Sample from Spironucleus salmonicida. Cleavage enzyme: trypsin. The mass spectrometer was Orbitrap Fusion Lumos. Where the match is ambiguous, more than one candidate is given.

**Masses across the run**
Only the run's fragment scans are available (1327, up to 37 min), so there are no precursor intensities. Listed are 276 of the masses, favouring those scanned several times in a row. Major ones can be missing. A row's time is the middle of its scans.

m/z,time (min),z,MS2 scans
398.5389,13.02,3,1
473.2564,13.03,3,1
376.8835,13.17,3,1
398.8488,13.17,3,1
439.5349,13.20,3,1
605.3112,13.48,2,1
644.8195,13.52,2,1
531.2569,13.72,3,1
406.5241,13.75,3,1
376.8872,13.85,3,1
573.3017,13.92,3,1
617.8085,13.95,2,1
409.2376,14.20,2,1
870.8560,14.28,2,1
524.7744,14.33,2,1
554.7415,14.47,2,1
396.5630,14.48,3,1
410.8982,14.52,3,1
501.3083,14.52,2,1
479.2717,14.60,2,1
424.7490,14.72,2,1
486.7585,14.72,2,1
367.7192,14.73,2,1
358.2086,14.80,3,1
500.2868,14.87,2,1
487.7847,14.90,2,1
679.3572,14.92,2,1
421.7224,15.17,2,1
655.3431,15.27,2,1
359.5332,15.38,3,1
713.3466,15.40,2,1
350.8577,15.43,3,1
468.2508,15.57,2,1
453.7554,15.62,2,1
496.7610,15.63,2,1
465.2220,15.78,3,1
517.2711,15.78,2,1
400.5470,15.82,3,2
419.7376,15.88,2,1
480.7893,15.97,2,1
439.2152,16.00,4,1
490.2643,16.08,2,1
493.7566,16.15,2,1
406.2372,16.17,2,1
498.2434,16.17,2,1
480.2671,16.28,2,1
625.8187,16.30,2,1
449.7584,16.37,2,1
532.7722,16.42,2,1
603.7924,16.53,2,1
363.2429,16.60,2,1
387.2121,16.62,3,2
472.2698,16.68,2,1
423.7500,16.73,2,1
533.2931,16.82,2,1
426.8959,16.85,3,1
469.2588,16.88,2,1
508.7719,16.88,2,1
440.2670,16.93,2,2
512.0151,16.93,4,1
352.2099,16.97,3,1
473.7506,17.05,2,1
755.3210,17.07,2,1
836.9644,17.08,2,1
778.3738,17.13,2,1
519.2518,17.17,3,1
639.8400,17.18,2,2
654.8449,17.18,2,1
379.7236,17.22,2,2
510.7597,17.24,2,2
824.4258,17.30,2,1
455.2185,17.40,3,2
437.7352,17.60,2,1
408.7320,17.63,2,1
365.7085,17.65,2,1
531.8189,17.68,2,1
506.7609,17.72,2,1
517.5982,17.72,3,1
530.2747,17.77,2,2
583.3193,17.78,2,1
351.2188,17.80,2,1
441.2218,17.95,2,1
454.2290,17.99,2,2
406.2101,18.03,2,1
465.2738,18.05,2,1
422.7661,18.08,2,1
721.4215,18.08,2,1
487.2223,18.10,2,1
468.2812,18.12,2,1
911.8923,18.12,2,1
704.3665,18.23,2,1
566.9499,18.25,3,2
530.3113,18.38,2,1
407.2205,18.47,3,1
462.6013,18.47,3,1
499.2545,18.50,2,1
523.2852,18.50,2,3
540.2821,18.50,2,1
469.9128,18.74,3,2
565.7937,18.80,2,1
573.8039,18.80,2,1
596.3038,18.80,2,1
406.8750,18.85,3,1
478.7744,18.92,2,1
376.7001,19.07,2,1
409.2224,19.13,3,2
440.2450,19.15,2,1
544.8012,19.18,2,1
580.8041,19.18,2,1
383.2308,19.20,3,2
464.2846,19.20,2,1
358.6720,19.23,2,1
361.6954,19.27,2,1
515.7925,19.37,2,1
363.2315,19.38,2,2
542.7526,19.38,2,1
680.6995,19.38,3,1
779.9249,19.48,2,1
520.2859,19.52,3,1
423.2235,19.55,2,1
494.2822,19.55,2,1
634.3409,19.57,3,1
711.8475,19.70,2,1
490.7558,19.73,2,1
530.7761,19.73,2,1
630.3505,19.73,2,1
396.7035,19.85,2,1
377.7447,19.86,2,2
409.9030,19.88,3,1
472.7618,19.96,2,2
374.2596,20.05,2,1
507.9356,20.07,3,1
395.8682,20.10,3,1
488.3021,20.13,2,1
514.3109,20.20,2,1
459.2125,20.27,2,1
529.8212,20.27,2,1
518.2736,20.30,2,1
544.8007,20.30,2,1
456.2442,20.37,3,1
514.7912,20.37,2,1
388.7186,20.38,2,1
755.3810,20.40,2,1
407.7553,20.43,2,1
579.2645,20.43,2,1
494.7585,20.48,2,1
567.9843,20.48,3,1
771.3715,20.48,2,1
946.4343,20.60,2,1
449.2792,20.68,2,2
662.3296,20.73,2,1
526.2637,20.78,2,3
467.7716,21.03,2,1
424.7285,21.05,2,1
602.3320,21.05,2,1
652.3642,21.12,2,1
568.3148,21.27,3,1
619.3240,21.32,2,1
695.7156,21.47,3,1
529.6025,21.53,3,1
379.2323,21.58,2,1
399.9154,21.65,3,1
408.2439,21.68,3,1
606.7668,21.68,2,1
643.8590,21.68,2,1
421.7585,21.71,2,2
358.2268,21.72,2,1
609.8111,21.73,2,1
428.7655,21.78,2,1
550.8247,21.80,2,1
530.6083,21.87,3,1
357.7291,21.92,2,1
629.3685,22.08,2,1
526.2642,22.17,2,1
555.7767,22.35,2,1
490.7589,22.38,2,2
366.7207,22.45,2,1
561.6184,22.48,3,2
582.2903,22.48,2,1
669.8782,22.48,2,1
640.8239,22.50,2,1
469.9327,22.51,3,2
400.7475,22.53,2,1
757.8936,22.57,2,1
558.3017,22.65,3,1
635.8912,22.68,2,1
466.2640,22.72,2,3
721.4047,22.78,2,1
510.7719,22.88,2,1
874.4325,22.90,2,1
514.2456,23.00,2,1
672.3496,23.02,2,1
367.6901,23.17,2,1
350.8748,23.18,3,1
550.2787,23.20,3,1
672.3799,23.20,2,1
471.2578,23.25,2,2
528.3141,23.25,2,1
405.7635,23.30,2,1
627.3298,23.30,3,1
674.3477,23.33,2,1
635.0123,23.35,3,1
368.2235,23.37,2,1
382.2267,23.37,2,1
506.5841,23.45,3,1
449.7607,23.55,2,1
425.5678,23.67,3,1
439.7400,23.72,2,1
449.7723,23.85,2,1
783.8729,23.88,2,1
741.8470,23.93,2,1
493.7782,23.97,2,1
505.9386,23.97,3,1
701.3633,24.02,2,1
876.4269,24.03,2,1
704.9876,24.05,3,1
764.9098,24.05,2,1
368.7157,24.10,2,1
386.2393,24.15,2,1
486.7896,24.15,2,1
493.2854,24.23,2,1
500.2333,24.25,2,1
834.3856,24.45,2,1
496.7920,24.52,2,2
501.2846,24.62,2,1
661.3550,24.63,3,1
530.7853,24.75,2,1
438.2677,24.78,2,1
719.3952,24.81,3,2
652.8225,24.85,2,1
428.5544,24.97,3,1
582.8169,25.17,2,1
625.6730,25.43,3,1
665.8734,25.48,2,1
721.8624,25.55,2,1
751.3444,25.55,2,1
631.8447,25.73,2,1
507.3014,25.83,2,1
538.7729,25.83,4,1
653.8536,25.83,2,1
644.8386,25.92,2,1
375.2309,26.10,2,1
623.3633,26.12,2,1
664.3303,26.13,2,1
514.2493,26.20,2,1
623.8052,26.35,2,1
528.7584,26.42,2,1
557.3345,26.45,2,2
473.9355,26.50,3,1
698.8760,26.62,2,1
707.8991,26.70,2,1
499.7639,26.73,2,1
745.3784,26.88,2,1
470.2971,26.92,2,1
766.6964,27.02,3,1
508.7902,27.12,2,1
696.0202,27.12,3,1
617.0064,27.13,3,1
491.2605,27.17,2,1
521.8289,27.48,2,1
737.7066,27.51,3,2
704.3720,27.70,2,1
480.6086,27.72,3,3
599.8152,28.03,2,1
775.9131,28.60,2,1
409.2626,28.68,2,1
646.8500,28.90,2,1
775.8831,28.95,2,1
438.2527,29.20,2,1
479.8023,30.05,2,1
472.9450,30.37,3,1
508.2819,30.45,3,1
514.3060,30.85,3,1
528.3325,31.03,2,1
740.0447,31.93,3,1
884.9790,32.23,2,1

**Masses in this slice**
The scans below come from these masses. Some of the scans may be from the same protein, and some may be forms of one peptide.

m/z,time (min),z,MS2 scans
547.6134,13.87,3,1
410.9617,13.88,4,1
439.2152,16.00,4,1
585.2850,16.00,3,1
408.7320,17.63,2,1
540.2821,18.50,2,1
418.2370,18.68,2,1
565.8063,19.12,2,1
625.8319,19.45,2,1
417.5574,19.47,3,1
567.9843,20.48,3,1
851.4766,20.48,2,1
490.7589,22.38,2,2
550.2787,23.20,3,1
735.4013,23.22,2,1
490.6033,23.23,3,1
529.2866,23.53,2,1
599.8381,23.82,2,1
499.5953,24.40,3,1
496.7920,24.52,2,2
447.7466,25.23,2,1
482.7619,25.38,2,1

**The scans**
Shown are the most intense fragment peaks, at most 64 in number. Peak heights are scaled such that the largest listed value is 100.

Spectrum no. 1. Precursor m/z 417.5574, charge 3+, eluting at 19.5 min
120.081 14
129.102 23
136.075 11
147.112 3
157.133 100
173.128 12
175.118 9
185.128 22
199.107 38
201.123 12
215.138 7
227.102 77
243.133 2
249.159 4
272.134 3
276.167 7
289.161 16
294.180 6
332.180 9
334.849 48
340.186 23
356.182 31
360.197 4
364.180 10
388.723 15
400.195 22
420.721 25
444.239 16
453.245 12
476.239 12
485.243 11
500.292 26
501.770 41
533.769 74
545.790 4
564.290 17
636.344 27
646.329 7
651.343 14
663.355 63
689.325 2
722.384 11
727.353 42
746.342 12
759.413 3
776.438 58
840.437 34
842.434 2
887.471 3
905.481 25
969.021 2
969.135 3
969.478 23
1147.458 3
What it could be:
1. AIPEIYM[+15.9949]KNR	very high
From: Ribosomal protein L7 (SS50377_17199, V6LF62)
Assignments: 157.133 a2, 533.769 y8++, 663.355 y5-CH4SO, 776.438 y6-CH4SO, 727.353 y5, 501.770 y8-CH4SO++, 840.437 y6, 356.182 y8+++, 500.292 y4-CH4SO, 420.721 y6++, 905.481 y7-CH4SO, 340.186 internal IPE, 969.478 y7, 185.128 b2, 564.290 y4, 289.161 y2, 388.723 y6-CH4SO++, 453.245 y7-CH4SO++, 476.239 y7-H2O++, 485.243 y7++, 136.075 immonium Y, 364.180 y5++, 175.118 y1, 332.180 y5-CH4SO++, 272.134 y2-NH3

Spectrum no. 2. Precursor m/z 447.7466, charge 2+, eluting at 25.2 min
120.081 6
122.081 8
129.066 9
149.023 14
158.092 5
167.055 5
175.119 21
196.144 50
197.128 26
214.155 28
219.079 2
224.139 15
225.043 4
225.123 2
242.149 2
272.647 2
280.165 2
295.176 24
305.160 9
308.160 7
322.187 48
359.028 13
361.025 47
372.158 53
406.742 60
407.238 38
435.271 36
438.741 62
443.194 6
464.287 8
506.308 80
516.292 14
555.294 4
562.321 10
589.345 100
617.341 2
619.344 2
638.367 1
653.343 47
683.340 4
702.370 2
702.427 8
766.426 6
What it could be:
1. QIM[+15.9949]ALFR	very high
From: Ribosomal protein L7 (SS50377_17199, V6LF62)
Assignments: 589.345 y5-CH4SO, 506.308 y4, 438.741 prec-H2O++, 372.158 b3-NH3, 322.187 y2, 653.343 y5, 435.271 y3, 214.155 a2, 175.119 y1, 224.139 b2-H2O, 305.160 y2-NH3, 702.427 y6-CH4SO, 443.194 b4-NH3, 120.081 immonium F, 766.426 y6, 158.092 y1-NH3, 555.294 b5-H2O, 225.123 b2-NH3, 242.149 b2, 219.079 internal M[+15.9949]A

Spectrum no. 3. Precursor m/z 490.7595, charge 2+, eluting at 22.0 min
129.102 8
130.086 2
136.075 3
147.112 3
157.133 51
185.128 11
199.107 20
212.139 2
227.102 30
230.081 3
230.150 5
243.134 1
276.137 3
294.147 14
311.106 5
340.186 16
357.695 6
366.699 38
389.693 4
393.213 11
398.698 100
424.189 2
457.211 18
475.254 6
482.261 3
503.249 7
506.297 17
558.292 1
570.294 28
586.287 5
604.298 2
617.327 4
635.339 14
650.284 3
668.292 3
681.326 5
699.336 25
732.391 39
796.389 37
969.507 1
Relative to scan 1, the neutral mass is about 270.15 Da lighter. The peaks in common include that scan's b2. Moved by the same mass, divided by the ion's charge: that scan's y4 to 294.147 (y2 here), y5 to 457.211 (y3 here), y6 to 570.294 (y4 here), y7 to 699.336 (y5 here), y8++ to 398.698 (y6++ here).
What it could be:
1. AIPEIYM[+15.9949]K	very high
From: Ribosomal protein L7 (SS50377_17199, V6LF62)
Assignments: 398.698 y6++, 157.133 a2, 732.391 y6-CH4SO, 366.699 y6-CH4SO++, 796.389 y6, 227.102 internal PE, 570.294 y4, 699.336 y5, 199.107 internal PE-CO, 457.211 y3, 506.297 b5-H2O, 340.186 internal IPE, 635.339 y5-CH4SO, 294.147 y2, 393.213 b4-H2O, 185.128 b2, 129.102 y1-H2O, 503.249 internal PEIY, 230.150 y2-CH4SO, 311.106 internal YM[+15.9949], 681.326 y5-H2O, 389.693 y6-H2O++, 147.112 y1, 650.284 internal PEIYM[+15.9949], 136.075 immonium Y, 276.137 y2-H2O, 424.189 internal IYM[+15.9949], 130.086 y1-NH3, 243.134 internal EI

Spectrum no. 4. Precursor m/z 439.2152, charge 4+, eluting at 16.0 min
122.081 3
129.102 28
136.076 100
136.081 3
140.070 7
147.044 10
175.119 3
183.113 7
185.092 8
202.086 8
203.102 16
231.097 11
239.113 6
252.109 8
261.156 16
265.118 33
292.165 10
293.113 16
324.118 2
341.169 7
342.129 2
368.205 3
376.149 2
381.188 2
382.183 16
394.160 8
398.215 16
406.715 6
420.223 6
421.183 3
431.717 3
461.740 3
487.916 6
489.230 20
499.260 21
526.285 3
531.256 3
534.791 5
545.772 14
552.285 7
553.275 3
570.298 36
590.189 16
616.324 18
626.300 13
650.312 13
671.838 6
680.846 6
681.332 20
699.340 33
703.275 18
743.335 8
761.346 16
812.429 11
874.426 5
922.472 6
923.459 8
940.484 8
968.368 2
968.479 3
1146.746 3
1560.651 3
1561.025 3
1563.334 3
What it could be:
1. YETEYKQIEATHNK	very high
From: Ribosomal protein L7 (SS50377_17199, V6LF62)
Assignments: 136.076 immonium Y, 570.298 y5, 265.118 a2, 699.340 y6, 129.102 y1-H2O, 499.260 y4, 681.332 y6-H2O, 616.324 y10++, 261.156 y2, 293.113 b2, 398.215 y3, 203.102 internal ET-CO, 231.097 internal ET, 812.429 y7, 292.165 internal YK, 252.109 internal HN, 923.459 y8-NH3, 394.160 b3, 940.484 y8, 341.169 y6-H2O++, 552.285 y5-H2O, 922.472 y8-H2O, 487.916 y12+++, 671.838 y11-H2O++, 239.113 internal TH, 406.715 y7++, 680.846 y11++, 420.223 internal YKQ, 534.791 y9++, 526.285 y9-NH3++, 553.275 y5-NH3, 461.740 y8-H2O++, 381.188 y3-NH3, 376.149 b3-H2O

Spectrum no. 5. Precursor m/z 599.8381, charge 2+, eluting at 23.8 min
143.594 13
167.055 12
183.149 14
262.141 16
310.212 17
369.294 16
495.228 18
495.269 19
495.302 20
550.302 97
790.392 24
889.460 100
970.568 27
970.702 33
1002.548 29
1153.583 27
What it could be:
1. VPIVDNSVIDK	very high
From: Ribosomal protein L7 (SS50377_17199, V6LF62)
Assignments: 889.460 y8, 550.302 y10++, 1002.548 y9, 790.392 y7, 310.212 b3, 262.141 y2

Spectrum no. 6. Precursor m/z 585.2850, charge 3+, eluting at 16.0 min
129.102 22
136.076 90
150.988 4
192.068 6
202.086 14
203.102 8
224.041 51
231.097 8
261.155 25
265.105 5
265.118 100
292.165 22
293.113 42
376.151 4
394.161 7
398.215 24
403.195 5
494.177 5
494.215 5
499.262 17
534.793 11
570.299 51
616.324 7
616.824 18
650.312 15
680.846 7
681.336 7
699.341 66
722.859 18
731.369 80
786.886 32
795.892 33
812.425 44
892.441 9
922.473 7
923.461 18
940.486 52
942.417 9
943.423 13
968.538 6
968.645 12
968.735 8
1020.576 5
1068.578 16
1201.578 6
The same neutral mass as scan 4, at another charge and at about the same time. Recurring here: scan 4's y4, y5, y6, y7, y8, y9++, y10++ and y11++.
What it could be:
1. YETEYKQIEATHNK	very high
From: Ribosomal protein L7 (SS50377_17199, V6LF62)
Assignments: 265.118 a2, 136.076 immonium Y, 731.369 y12++, 699.341 y6, 940.486 y8, 570.299 y5, 812.425 y7, 293.113 b2, 795.892 y13++, 786.886 y13-H2O++, 261.155 y2, 398.215 y3, 292.165 internal YK, 129.102 y1-H2O, 722.859 y12-NH3++, 923.461 y8-NH3, 499.262 y4, 1068.578 y9, 534.793 y9++, 942.417 b7, 203.102 internal ET-CO, 231.097 internal ET, 922.473 y8-H2O, 394.161 b3, 680.846 y11++, 616.324 y10++, 681.336 y6-H2O, 376.151 b3-H2O

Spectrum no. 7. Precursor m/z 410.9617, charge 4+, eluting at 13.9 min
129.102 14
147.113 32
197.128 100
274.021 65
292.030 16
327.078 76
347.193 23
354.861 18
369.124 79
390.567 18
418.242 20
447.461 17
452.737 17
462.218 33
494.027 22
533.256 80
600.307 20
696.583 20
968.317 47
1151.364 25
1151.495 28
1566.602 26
What it could be:
1. QIEATHNKSVADAEK	high
From: Ribosomal protein L7 (SS50377_17199, V6LF62)
Assignments: 533.256 y5, 462.218 y4, 147.113 y1, 347.193 y3, 600.307 y11++, 452.737 b8-H2O++, 129.102 y1-H2O

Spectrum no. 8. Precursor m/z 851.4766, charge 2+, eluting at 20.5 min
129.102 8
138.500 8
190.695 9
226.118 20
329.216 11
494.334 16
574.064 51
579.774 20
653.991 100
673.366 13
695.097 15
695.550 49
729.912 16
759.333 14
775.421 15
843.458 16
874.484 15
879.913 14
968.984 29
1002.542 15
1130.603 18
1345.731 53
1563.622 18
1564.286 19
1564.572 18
What it could be:
1. ATAISKQQVVDAELTK	high
From: Ribosomal protein L7 (SS50377_17199, V6LF62)
Assignments: 1345.731 y12, 226.118 b3-H2O, 1130.603 y10, 729.912 y13++, 874.484 y8, 775.421 y7, 1002.542 y9, 673.366 y12++, 329.216 internal ISK, 129.102 y1-H2O

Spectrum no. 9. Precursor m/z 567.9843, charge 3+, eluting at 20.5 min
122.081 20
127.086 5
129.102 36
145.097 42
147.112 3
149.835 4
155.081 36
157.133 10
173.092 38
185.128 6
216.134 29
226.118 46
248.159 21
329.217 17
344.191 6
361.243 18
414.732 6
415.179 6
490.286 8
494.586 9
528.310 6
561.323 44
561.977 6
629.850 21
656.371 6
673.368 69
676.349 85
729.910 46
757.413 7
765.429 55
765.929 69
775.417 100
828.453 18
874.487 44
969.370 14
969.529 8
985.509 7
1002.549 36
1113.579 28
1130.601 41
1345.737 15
Same neutral mass as scan 8, in a different charge state and at about the same time. Shared peaks include that scan's y7, y8, y9, y10, y12, y12++ and y13++.
What it could be:
1. ATAISKQQVVDAELTK	very high
From: Ribosomal protein L7 (SS50377_17199, V6LF62)
Assignments: 775.417 y7, 676.349 y6, 765.929 y14++ iso1, 673.368 y12++, 765.429 y14++, 226.118 b3-H2O, 729.910 y13++, 874.487 y8, 561.323 y5, 145.097 a2, 1130.601 y10, 173.092 b2, 1002.549 y9, 155.081 b2-H2O, 129.102 y1-H2O, 216.134 a3, 1113.579 y10-NH3, 248.159 y2, 629.850 y11++, 361.243 y3, 828.453 b8, 329.217 internal ISK, 1345.737 y12, 157.133 internal AI-CO, 490.286 y4, 757.413 y7-H2O, 985.509 y9-NH3, 344.191 internal SKQ, 414.732 b8++, 185.128 internal AI, 561.977 prec-H2O+++, 415.179 internal VDAE, 147.112 y1

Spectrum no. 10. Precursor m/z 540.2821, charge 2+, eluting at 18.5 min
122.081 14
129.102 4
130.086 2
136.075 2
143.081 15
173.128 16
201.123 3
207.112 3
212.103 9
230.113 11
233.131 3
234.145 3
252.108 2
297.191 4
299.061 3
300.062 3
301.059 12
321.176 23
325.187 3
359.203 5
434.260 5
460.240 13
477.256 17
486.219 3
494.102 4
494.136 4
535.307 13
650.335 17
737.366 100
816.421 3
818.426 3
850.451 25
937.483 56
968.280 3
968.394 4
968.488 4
What it could be:
1. AASLSDTISSK	very high
From: Vacuolar protein sorting 29 (SS50377_15007, V6LKU4)
Assignments: 737.366 y7, 937.483 y9, 850.451 y8, 321.176 y3, 650.335 y6, 173.128 internal SL-CO, 143.081 b2, 535.307 y5, 460.240 y9-H2O++, 230.113 b3, 212.103 b3-H2O, 434.260 y4, 129.102 y1-H2O, 234.145 y2, 201.123 internal SL, 325.187 b4-H2O, 130.086 y1-NH3

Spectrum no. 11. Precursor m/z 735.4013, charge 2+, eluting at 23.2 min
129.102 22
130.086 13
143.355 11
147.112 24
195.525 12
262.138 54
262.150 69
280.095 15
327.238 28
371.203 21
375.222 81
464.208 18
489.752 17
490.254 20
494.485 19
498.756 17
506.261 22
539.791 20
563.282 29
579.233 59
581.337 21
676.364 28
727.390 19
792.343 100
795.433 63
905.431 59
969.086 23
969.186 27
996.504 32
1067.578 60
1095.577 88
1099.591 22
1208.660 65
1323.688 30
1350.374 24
What it could be:
1. DRVPIVDNSVIDK	very high
From: Ribosomal protein L7 (SS50377_17199, V6LF62)
Assignments: 1095.577 b10, 375.222 y3, 1208.660 b11, 795.433 b7, 1067.578 a10, 262.138 y2, 996.504 b9, 1323.688 b12, 147.112 y1, 129.102 y1-H2O, 1099.591 y10, 581.337 b5, 371.203 b3, 490.254 b9-H2O++ iso1, 498.756 b9++, 489.752 b9-H2O++, 130.086 y1-NH3

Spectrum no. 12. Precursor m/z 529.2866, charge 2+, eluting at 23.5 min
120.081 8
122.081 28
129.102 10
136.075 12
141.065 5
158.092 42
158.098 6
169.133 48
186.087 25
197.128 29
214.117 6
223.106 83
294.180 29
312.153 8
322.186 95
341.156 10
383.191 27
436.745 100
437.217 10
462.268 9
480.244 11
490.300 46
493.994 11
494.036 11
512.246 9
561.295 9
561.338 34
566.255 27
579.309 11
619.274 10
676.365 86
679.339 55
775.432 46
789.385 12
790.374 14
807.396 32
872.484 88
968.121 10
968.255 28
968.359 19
What it could be:
1. NAPVDAPVFK	very high
From: 60S ribosomal protein L18a (SS50377_11538, V6LVQ9)
Assignments: 436.745 y8++, 872.484 y8, 676.365 y6, 169.133 internal PV-CO, 775.432 y7, 490.300 y4, 158.092 a2, 561.338 y5, 294.180 y2, 197.128 internal PV, 383.191 internal APVD, 186.087 b2, 480.244 internal PVDAP, 579.309 internal PVDAPV, 129.102 y1-H2O, 120.081 immonium F, 312.153 internal PVD

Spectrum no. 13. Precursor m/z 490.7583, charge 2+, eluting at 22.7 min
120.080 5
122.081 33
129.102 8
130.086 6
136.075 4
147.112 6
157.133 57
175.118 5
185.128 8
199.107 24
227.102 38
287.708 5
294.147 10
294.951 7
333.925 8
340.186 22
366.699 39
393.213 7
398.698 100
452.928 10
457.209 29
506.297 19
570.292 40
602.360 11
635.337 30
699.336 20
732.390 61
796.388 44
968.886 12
Same precursor as scan 3. The peaks in common include scan 3's b2, y1, y2, y3, y4, y5, y6 and y6++.
What it could be:
1. AIPEIYM[+15.9949]K	very high
From: Ribosomal protein L7 (SS50377_17199, V6LF62)
Assignments: 398.698 y6++, 732.390 y6-CH4SO, 157.133 a2, 796.388 y6, 570.292 y4, 366.699 y6-CH4SO++, 227.102 internal PE, 635.337 y5-CH4SO, 457.209 y3, 199.107 internal PE-CO, 340.186 internal IPE, 699.336 y5, 506.297 b5-H2O, 294.147 y2, 185.128 b2, 129.102 y1-H2O, 393.213 b4-H2O, 130.086 y1-NH3, 147.112 y1, 136.075 immonium Y

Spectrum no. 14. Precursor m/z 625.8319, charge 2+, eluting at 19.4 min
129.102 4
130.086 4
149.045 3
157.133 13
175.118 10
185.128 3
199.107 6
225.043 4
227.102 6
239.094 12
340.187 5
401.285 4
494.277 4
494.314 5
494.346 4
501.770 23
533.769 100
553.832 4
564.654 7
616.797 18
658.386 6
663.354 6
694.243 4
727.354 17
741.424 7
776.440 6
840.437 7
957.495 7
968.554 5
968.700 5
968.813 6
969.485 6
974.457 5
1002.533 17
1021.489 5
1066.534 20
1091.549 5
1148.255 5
Same neutral mass as scan 1, at another charge and at about the same time. Recurring here: scan 1's b2, y1, y5, y6, y7 and y8++.
What it could be:
1. AIPEIYM[+15.9949]KNR	very high
From: Ribosomal protein L7 (SS50377_17199, V6LF62)
Assignments: 533.769 y8++, 501.770 y8-CH4SO++, 1066.534 y8, 1002.533 y8-CH4SO, 727.354 y5, 157.133 a2, 175.118 y1, 840.437 y6, 663.354 y5-CH4SO, 227.102 internal PE, 969.485 y7, 199.107 internal PE-CO, 776.440 y6-CH4SO, 340.187 internal IPE, 185.128 b2

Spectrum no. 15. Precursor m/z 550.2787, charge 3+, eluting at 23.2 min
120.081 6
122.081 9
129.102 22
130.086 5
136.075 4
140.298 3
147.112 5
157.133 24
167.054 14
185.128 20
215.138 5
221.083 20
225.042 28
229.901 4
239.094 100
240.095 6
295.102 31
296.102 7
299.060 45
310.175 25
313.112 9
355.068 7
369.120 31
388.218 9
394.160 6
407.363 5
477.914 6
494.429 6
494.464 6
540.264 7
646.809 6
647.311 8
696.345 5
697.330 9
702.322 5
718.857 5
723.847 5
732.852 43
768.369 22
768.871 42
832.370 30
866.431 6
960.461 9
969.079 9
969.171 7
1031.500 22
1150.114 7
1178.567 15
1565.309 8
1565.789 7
What it could be:
1. LAATNFAKYETEYK	very high
From: Ribosomal protein L7 (SS50377_17199, V6LF62)
Assignments: 732.852 y12++, 832.370 y6, 310.175 y2, 157.133 a2, 1031.500 y8, 768.369 y13++, 129.102 y1-H2O, 185.128 b2, 1178.567 y9, 960.461 y7, 697.330 y11++, 647.311 y10++ iso1, 540.264 y4, 646.809 y10++, 394.160 internal YET, 120.081 immonium F, 723.847 y12-H2O++, 147.112 y1, 130.086 y1-NH3, 136.075 immonium Y

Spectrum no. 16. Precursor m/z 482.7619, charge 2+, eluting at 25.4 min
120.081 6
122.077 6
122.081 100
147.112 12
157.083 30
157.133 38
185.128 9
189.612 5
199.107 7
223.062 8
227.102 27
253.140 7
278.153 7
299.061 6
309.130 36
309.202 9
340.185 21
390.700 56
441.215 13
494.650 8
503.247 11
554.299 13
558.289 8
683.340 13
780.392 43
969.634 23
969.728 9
Compared with scan 13, this peptide measures about 15.99 Da lighter. The peaks in common include that scan's b2 and y1. Moved by the same mass: that scan's y2 to 278.153, y3 to 441.215, y4 to 554.299, y5 to 683.340, y6 to 780.392.
What it could be:
1. AIPEIYMK	very high
From: Ribosomal protein L7 (SS50377_17199, V6LF62)
Assignments: 390.700 y6++, 780.392 y6, 157.133 a2, 340.185 internal IPE, 554.299 y4, 683.340 y5, 441.215 y3, 147.112 y1, 503.247 internal PEIY, 185.128 b2, 278.153 y2

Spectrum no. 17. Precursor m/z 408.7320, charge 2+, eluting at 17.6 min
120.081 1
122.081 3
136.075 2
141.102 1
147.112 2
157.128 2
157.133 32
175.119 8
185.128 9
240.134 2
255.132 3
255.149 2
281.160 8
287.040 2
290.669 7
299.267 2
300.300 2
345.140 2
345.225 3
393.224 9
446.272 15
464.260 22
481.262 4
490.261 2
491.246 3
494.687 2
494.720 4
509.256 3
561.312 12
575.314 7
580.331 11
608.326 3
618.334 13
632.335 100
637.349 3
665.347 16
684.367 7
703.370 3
What it could be:
1. AIGETGIR	high
From: Ribosomal protein L7 (SS50377_17199, V6LF62)
Assignments: 632.335 y6, 157.133 a2, 446.272 y4, 185.128 b2, 175.119 y1, 575.314 y5, 345.225 y3, 345.140 internal GETG
Probably co-isolated: AHRGSVGPAAFR, charge 3, m/z 409.22; its peaks: 393.224 y3, 464.260 y4, 509.256 b5, 561.312 y5, 608.326 b6, 618.334 y6, 665.347 b7

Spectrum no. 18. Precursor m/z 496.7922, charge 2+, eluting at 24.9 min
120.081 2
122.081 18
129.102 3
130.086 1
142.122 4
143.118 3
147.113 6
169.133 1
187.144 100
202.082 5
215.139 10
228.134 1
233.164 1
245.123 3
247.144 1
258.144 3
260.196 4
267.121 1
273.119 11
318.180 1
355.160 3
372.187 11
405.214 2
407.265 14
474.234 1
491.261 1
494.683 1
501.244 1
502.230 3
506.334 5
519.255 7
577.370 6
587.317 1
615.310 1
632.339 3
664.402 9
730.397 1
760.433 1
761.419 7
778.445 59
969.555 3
What it could be:
1. TINSAVFIK	very high
From: Ribosomal protein L7 (SS50377_17199, V6LF62)
Assignments: 187.144 a2, 778.445 y7, 407.265 y3, 273.119 internal NSA, 372.187 internal NSAV, 215.139 b2, 664.402 y6, 761.419 y7-NH3, 577.370 y5, 147.113 y1, 202.082 internal NS, 506.334 y4, 260.196 y2, 258.144 internal SAV, 129.102 y1-H2O, 405.214 internal SAVF, 120.081 immonium F, 130.086 y1-NH3, 318.180 internal AVF, 760.433 y7-H2O, 247.144 internal VF, 228.134 internal IN

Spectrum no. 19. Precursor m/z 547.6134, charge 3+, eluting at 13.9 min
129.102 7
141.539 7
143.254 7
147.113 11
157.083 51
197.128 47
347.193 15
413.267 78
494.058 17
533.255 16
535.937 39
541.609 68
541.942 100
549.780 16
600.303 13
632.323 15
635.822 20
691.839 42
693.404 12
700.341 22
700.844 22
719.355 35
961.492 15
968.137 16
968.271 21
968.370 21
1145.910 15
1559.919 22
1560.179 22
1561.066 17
The same neutral mass as scan 7, at another charge and at about the same time. The peaks in common include scan 7's y1, y3, y5 and y11++.
What it could be:
1. QIEATHNKSVADAEK	very high
From: Ribosomal protein L7 (SS50377_17199, V6LF62)
Assignments: 541.942 prec-H2O+++ iso1, 541.609 prec-H2O+++, 719.355 y7, 700.844 y13++ iso1, 700.341 y13++, 635.822 y12++, 533.255 y5, 549.780 y10++, 632.323 y6, 961.492 y9, 347.193 y3, 600.303 y11++, 147.113 y1, 129.102 y1-H2O

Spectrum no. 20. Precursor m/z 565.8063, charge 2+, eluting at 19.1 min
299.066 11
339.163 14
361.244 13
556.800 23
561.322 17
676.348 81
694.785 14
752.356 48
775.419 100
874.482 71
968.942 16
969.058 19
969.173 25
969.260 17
Against scan 9, the neutral mass is about 571.33 Da lighter. Recurring here: scan 9's y3, y5, y6, y7 and y8.
What it could be:
1. QQVVDAELTK	very high
From: Ribosomal protein L7 (SS50377_17199, V6LF62)
Assignments: 775.419 y7, 676.348 y6, 874.482 y8, 752.356 b7-H2O, 556.800 prec-H2O++, 561.322 y5, 339.163 b3-NH3, 361.244 y3

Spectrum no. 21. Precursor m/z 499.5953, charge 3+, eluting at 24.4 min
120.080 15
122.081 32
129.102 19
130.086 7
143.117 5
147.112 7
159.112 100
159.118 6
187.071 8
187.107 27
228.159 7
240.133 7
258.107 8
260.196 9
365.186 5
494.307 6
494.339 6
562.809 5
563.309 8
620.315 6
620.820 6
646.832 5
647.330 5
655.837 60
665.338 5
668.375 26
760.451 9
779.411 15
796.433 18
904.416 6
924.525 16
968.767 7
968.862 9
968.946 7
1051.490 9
What it could be:
1. SVADAEKQGGFFIK	very high
From: Ribosomal protein L7 (SS50377_17199, V6LF62)
Assignments: 159.112 a2, 655.837 y12++, 187.107 b2, 668.375 y6, 129.102 y1-H2O, 796.433 y7, 924.525 y8, 120.080 immonium F, 779.411 y7-NH3, 260.196 y2, 258.107 internal ADA, 187.071 internal AD, 130.086 y1-NH3, 147.112 y1, 240.133 b3-H2O, 620.820 y11++ iso1, 620.315 y11++, 562.809 y10++, 647.330 y12-NH3++, 646.832 y12-H2O++

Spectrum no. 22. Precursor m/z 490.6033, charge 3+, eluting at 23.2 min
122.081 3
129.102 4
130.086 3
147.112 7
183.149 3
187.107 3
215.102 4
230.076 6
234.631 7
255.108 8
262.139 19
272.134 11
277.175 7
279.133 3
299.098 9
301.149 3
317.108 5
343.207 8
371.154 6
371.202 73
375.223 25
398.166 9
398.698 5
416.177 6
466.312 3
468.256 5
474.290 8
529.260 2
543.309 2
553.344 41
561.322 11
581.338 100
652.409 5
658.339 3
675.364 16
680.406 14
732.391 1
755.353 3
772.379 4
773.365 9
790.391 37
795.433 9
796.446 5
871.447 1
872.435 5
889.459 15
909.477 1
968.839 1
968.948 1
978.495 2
Same neutral mass as scan 11, in a different charge state and at about the same time. Recurring here: that scan's b3, b5, b7, y1, y2 and y3.
What it could be:
1. DRVPIVDNSVIDK	very high
From: Ribosomal protein L7 (SS50377_17199, V6LF62)
Assignments: 581.338 b5, 371.202 b3, 553.344 a5, 790.391 y7, 375.223 y3, 262.139 y2, 675.364 y6, 889.459 y8, 680.406 b6, 561.322 y5, 272.134 b2, 773.365 y7-NH3, 795.433 b7, 299.098 internal DNS-H2O, 255.108 b2-NH3, 474.290 y4, 343.207 a3, 234.631 b4++, 147.112 y1, 416.177 internal VDNS, 230.076 internal DN, 872.435 y8-NH3, 317.108 internal DNS, 468.256 b4, 652.409 a6, 215.102 internal VD, 772.379 y7-H2O, 129.102 y1-H2O, 187.107 internal SV, 466.312 internal RVPI, 658.339 y6-NH3, 301.149 internal NSV, 130.086 y1-NH3, 543.309 y5-H2O, 978.495 b9-H2O, 871.447 y8-H2O, 909.477 b8

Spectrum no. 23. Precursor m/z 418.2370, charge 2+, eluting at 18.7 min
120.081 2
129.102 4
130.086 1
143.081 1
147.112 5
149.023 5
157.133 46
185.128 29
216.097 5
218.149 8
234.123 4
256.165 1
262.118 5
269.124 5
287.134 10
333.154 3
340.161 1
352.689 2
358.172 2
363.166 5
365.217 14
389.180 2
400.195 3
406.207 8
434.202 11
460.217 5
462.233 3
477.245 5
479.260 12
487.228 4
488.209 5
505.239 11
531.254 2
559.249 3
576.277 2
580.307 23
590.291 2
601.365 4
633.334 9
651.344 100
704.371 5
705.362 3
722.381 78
Compared with scan 15, the neutral mass is about 813.35 Da lighter. Shared peaks include scan 15's b2 and y1. Shifted by that mass: scan 15's y8 to 218.149 (y2 here), y9 to 365.217 (y3 here).
What it could be:
1. LAATNFAK	very high
From: Ribosomal protein L7 (SS50377_17199, V6LF62)
Assignments: 651.344 y6, 722.381 y7, 157.133 a2, 185.128 b2, 580.307 y5, 365.217 y3, 479.260 y4, 434.202 internal ATNF, 287.134 internal ATN, 633.334 y6-H2O, 218.149 y2, 704.371 y7-H2O, 147.112 y1, 269.124 internal ATN-H2O, 262.118 internal NF, 216.097 internal TN, 363.166 internal TNF, 234.123 internal NF-CO, 129.102 y1-H2O, 462.233 y4-NH3, 333.154 internal NFA, 352.689 y7-H2O++, 120.081 immonium F, 358.172 internal AATN, 130.086 y1-NH3, 143.081 internal AA, 256.165 b3

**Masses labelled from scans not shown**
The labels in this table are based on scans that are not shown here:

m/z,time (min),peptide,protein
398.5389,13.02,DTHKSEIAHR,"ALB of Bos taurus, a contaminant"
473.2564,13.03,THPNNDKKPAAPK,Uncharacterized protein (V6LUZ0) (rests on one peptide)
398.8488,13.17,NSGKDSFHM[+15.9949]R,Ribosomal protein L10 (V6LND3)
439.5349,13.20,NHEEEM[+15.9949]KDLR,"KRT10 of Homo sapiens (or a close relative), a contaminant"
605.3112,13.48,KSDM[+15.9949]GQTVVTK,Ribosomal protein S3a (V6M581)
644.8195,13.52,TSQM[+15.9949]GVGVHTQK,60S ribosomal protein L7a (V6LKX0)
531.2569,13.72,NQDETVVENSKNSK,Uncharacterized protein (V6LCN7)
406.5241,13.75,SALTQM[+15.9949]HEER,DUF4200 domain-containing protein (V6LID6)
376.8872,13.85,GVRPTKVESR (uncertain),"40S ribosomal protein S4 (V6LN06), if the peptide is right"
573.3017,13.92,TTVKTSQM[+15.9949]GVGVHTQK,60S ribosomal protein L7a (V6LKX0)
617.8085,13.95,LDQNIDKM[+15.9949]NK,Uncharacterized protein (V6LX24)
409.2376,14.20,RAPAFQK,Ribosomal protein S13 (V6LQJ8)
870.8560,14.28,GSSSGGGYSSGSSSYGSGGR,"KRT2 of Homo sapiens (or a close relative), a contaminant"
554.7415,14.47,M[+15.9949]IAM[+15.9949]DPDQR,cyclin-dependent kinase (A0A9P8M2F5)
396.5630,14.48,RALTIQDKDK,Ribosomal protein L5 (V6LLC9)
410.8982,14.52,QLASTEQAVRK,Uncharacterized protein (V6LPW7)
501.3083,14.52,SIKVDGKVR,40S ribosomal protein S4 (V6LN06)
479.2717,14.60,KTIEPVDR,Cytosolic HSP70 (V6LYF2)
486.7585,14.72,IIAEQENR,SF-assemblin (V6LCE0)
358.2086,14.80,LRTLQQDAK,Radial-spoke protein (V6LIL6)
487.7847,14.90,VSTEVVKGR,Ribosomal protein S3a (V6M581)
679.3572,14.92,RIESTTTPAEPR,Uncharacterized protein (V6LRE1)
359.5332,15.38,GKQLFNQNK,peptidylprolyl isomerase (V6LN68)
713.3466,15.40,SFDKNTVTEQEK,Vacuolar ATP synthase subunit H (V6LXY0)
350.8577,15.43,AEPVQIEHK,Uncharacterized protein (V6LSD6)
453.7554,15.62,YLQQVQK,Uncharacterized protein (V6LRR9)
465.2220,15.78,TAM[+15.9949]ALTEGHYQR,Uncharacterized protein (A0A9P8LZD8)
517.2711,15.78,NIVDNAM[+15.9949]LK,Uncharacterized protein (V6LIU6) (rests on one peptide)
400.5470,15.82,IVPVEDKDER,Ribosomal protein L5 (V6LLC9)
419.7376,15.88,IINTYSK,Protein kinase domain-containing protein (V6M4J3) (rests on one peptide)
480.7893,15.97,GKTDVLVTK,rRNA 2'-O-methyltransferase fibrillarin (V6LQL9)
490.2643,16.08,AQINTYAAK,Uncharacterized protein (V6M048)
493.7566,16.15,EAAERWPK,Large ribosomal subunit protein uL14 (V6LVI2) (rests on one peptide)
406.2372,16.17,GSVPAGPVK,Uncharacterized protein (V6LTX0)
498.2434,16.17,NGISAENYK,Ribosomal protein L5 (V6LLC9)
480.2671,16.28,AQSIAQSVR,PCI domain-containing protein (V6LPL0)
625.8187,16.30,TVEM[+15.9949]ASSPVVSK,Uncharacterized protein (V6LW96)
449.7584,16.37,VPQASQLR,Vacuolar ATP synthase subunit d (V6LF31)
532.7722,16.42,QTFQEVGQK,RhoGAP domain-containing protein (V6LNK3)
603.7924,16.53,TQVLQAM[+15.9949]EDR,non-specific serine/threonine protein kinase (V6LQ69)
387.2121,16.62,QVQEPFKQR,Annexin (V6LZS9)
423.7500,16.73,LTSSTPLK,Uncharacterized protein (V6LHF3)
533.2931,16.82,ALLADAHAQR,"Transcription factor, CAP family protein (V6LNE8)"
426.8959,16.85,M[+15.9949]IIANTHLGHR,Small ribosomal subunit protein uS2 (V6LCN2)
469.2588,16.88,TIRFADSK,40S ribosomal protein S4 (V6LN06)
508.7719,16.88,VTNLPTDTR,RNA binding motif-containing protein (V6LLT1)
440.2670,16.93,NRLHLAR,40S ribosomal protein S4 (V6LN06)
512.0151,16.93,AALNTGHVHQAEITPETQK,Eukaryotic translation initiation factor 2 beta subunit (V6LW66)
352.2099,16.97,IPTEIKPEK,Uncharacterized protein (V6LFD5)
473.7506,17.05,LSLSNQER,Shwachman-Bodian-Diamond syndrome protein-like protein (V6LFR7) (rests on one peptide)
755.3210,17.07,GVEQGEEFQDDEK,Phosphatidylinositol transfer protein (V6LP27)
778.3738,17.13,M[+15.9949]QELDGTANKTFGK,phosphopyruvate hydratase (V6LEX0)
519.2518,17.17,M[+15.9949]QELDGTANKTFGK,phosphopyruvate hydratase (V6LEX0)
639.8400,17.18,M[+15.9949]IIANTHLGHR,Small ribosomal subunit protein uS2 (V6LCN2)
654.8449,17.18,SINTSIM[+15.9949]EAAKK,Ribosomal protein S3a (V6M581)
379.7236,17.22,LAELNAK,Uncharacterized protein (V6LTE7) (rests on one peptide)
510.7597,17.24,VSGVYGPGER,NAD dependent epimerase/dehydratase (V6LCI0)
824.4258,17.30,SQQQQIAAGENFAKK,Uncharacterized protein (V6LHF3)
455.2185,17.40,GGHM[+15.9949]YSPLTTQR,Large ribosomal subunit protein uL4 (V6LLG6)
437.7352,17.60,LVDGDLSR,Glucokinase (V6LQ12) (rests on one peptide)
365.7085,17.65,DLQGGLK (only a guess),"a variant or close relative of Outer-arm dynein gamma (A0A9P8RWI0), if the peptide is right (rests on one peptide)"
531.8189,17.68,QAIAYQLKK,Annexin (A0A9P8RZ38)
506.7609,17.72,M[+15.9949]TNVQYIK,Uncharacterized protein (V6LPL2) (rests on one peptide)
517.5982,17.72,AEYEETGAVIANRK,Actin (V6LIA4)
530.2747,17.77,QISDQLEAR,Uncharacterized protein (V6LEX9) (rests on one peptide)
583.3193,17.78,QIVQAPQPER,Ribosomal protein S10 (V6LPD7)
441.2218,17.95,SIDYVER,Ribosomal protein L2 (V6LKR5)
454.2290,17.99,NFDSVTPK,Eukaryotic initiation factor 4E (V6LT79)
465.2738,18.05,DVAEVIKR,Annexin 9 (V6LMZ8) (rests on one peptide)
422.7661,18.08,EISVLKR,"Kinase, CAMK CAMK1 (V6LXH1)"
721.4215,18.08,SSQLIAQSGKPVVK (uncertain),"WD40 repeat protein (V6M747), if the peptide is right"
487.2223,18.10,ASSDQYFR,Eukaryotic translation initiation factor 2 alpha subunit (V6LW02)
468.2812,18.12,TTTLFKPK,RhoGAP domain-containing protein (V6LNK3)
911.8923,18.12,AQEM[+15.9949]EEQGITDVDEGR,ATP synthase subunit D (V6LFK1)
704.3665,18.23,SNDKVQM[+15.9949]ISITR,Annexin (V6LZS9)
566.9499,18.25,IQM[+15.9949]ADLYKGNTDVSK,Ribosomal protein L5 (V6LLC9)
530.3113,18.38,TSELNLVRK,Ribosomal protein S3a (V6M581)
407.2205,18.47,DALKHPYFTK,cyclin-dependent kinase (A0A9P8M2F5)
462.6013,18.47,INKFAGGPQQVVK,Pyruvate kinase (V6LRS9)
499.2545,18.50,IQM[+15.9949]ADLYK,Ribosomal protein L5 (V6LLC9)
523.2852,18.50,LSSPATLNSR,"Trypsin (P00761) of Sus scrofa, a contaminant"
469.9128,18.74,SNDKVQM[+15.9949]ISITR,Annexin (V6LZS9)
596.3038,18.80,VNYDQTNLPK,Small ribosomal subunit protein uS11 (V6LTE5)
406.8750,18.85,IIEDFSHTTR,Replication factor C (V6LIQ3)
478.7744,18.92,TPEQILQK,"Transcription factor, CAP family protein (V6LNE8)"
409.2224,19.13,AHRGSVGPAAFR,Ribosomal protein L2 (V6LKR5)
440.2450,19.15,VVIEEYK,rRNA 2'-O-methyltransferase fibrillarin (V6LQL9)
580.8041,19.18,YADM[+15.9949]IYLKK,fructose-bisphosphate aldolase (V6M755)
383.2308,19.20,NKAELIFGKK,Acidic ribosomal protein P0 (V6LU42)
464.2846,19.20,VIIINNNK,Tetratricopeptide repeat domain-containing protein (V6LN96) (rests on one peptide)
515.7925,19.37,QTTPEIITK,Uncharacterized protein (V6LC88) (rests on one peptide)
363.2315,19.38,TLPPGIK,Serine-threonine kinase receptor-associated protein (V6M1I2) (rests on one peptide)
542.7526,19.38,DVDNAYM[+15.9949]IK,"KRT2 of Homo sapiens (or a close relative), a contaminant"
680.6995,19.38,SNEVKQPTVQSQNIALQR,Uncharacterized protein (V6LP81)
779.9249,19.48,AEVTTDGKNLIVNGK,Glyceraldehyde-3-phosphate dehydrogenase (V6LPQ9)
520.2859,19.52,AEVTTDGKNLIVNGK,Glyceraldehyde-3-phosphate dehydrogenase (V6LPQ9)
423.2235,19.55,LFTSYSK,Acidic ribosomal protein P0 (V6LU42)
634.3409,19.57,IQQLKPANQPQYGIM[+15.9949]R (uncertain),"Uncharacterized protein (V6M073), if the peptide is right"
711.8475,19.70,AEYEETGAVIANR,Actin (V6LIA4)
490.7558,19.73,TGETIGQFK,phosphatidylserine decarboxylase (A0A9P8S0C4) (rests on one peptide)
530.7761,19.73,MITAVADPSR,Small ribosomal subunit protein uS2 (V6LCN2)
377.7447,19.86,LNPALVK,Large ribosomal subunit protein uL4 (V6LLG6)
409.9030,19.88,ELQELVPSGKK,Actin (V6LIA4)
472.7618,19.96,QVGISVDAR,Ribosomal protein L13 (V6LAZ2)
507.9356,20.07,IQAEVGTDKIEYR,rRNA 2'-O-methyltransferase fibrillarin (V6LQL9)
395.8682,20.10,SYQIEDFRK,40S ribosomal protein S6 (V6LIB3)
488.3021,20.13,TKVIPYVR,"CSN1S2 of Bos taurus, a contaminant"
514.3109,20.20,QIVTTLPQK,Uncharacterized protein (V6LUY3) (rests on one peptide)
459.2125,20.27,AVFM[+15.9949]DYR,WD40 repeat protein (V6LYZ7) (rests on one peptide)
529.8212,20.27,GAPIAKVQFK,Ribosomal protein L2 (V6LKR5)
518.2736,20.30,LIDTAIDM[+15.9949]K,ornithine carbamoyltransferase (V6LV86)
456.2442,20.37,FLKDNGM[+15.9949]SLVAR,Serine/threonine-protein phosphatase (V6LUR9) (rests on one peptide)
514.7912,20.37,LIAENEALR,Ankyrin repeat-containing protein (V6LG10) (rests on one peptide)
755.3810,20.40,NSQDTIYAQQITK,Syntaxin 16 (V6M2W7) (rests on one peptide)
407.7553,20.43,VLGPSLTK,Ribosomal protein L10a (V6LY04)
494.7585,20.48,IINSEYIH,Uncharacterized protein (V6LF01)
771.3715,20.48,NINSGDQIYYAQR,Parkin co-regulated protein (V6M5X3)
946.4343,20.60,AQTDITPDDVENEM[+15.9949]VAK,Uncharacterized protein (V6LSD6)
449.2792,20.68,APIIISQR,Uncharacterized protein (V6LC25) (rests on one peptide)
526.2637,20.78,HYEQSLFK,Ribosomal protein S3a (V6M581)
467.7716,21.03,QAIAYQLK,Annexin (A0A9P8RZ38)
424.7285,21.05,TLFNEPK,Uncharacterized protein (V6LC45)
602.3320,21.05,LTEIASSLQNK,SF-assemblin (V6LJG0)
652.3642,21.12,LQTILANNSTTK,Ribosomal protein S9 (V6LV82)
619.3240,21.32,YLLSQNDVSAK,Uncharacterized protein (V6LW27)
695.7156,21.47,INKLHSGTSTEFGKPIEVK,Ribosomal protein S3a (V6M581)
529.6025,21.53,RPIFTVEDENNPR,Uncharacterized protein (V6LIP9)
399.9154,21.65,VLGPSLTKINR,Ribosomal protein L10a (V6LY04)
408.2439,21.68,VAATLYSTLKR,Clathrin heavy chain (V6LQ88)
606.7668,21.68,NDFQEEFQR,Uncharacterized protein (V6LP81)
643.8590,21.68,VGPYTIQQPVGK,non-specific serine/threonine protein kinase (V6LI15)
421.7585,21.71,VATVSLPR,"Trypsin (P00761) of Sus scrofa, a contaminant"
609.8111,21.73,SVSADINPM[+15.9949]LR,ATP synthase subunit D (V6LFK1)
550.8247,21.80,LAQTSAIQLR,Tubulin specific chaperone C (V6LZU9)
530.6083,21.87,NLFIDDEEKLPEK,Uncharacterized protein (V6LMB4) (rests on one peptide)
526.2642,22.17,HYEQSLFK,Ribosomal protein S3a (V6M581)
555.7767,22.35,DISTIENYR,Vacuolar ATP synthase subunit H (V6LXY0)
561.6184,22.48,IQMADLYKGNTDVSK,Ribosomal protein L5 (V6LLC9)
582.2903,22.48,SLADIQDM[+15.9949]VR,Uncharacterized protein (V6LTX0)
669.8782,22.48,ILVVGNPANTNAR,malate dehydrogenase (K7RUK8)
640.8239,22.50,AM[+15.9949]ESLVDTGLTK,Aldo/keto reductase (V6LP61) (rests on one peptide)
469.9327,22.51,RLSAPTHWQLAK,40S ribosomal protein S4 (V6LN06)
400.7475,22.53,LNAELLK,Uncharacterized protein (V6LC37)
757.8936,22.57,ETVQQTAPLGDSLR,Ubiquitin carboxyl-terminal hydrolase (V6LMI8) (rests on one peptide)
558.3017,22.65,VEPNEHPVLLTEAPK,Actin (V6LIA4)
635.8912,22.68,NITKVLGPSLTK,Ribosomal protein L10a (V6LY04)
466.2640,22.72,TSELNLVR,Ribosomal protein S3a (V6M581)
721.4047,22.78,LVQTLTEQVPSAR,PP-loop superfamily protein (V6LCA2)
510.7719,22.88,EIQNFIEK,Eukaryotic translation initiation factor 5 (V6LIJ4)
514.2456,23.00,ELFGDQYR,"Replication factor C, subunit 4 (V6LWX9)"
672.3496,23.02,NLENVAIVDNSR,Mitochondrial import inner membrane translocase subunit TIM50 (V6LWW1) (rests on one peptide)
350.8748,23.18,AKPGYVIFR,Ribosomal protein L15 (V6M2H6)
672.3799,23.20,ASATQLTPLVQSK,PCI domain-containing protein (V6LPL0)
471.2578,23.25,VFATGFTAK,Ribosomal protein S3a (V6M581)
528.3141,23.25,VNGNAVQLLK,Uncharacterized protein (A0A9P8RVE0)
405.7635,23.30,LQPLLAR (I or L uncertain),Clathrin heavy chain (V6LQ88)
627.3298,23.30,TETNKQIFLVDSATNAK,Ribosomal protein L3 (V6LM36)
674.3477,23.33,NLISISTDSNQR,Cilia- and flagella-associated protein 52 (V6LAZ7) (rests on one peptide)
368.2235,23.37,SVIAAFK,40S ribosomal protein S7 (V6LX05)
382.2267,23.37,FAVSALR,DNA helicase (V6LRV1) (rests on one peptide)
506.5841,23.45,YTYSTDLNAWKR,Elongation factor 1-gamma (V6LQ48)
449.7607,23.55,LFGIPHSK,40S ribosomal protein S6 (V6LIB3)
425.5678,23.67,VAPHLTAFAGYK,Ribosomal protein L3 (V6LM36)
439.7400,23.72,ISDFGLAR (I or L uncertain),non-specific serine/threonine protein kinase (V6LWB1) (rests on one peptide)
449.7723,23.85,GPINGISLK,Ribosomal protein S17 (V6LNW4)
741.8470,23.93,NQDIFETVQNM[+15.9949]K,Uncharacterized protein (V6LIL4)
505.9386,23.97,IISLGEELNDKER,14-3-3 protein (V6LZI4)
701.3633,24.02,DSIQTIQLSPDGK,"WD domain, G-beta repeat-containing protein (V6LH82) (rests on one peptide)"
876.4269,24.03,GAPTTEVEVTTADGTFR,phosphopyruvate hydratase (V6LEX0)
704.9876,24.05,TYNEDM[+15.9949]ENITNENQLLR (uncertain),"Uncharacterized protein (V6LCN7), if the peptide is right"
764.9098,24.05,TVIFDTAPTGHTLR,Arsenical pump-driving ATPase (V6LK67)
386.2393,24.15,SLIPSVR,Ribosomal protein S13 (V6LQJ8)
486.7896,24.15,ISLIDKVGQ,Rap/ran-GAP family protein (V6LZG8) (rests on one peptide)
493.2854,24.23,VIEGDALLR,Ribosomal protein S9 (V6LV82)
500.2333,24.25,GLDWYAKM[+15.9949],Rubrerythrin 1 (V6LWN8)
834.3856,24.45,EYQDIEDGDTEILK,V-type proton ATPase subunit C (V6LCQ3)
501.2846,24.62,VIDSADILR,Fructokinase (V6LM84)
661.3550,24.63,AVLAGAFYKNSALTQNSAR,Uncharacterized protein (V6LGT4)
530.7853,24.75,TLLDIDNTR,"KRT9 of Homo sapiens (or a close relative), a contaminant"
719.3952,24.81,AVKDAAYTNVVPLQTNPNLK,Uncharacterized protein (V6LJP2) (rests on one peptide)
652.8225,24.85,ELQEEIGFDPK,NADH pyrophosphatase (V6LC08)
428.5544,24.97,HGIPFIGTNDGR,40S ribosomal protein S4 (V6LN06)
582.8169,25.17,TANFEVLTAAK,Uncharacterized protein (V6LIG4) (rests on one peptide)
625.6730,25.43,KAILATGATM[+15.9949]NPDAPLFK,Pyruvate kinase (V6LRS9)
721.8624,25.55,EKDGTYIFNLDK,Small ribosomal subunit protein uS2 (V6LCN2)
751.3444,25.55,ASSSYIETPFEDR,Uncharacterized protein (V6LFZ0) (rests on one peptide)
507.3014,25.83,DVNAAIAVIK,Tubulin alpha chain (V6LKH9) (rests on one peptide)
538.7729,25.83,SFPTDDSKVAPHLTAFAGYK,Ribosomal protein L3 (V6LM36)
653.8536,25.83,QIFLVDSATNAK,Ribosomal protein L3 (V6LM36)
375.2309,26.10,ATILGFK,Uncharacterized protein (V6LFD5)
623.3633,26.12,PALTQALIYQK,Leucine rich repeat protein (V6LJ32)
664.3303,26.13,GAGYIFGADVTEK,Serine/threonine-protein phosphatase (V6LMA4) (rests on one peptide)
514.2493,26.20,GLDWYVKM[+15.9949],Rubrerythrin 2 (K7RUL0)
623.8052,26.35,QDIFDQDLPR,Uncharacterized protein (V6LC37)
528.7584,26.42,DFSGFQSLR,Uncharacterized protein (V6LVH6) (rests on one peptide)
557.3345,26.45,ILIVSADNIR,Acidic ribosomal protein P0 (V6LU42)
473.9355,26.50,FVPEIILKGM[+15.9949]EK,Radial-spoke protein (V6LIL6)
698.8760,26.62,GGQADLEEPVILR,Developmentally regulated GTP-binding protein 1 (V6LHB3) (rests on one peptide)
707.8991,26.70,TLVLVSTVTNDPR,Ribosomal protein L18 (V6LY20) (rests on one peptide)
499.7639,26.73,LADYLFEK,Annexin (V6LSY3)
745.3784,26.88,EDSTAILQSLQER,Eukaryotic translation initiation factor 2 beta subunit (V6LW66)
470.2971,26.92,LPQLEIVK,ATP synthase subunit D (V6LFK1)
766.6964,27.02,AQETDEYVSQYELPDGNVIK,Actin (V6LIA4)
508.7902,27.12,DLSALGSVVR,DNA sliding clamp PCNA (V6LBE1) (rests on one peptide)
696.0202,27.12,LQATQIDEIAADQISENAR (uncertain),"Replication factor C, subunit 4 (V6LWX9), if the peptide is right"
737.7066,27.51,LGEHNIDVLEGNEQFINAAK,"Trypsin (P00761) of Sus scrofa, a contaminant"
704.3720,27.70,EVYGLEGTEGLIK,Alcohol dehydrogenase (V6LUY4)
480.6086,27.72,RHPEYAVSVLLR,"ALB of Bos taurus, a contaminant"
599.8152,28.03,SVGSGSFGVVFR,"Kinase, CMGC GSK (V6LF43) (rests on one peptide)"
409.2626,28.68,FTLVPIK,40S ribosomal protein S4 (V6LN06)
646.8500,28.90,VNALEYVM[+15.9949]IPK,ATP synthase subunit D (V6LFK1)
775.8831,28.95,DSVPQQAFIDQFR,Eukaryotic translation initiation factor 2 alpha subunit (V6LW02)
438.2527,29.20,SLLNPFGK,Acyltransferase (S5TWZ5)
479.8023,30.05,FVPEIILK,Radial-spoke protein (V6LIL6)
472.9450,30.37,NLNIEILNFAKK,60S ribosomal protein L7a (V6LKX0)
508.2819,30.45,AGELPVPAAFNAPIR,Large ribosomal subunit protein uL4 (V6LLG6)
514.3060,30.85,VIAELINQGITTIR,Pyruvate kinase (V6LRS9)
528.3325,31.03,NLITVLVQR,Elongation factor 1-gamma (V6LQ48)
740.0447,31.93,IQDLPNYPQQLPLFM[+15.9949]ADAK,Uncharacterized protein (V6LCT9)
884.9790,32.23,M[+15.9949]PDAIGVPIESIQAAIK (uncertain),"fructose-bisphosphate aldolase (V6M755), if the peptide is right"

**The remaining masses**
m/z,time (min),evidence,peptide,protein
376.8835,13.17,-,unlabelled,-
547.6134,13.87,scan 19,QIEATHNKSVADAEK,Ribosomal protein L7 (V6LF62)
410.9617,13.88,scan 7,QIEATHNKSVADAEK,Ribosomal protein L7 (V6LF62)
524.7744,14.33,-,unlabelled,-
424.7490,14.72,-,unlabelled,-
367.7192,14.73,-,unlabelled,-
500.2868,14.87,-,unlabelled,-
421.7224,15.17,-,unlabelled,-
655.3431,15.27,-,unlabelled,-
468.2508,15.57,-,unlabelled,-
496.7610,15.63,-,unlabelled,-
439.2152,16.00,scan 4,YETEYKQIEATHNK,Ribosomal protein L7 (V6LF62)
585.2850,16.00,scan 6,YETEYKQIEATHNK,Ribosomal protein L7 (V6LF62)
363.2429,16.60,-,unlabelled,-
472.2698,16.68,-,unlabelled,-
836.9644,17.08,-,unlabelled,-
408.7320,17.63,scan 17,AIGETGIR,Ribosomal protein L7 (V6LF62)
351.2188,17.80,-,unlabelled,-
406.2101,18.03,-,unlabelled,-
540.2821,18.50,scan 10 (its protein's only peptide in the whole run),AASLSDTISSK,Vacuolar protein sorting 29 (V6LKU4) (rests on one peptide)
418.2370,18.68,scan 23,LAATNFAK,Ribosomal protein L7 (V6LF62)
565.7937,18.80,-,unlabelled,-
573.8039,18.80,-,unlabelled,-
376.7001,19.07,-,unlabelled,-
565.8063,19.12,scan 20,QQVVDAELTK,Ribosomal protein L7 (V6LF62)
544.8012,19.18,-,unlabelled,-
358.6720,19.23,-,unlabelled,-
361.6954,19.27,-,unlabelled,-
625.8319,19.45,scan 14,AIPEIYM[+15.9949]KNR,Ribosomal protein L7 (V6LF62)
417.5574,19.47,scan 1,AIPEIYM[+15.9949]KNR,Ribosomal protein L7 (V6LF62)
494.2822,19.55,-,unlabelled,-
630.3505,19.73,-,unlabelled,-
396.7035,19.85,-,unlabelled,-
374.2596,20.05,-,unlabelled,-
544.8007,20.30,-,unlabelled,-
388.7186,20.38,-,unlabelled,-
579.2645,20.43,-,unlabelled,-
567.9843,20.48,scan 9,ATAISKQQVVDAELTK,Ribosomal protein L7 (V6LF62)
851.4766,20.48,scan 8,ATAISKQQVVDAELTK,Ribosomal protein L7 (V6LF62)
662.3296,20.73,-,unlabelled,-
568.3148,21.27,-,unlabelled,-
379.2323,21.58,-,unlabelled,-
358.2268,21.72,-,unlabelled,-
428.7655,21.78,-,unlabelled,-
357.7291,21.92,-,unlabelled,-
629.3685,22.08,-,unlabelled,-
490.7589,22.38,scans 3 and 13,AIPEIYM[+15.9949]K,Ribosomal protein L7 (V6LF62)
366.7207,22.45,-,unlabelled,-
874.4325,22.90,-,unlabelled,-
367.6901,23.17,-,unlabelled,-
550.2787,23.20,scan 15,LAATNFAKYETEYK,Ribosomal protein L7 (V6LF62)
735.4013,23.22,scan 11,DRVPIVDNSVIDK,Ribosomal protein L7 (V6LF62)
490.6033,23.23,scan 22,DRVPIVDNSVIDK,Ribosomal protein L7 (V6LF62)
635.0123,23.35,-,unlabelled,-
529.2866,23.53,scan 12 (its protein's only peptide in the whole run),NAPVDAPVFK,60S ribosomal protein L18a (V6LVQ9) (rests on one peptide)
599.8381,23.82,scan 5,VPIVDNSVIDK,Ribosomal protein L7 (V6LF62)
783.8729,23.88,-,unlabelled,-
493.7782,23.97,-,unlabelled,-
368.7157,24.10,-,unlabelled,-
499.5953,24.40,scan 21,SVADAEKQGGFFIK,Ribosomal protein L7 (V6LF62)
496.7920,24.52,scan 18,TINSAVFIK,Ribosomal protein L7 (V6LF62)
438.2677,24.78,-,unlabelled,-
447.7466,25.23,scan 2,QIM[+15.9949]ALFR,Ribosomal protein L7 (V6LF62)
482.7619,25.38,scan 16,AIPEIYMK,Ribosomal protein L7 (V6LF62)
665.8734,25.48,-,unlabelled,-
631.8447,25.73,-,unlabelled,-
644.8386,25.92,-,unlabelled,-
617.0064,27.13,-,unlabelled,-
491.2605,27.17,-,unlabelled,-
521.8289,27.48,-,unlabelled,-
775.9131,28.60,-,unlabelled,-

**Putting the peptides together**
- Scans 1, 2, 3, 4, 5, 6, 7, 8, 9, 11, 13, 14, 15, 16, 17, 18, 19, 20, 21, 22 and 23: 14 peptides of Ribosomal protein L7 (SS50377_17199, V6LF62). These scans cover residues 2-11, 22-73, 96-102, 105-113 and 154-174 of its 235 residues.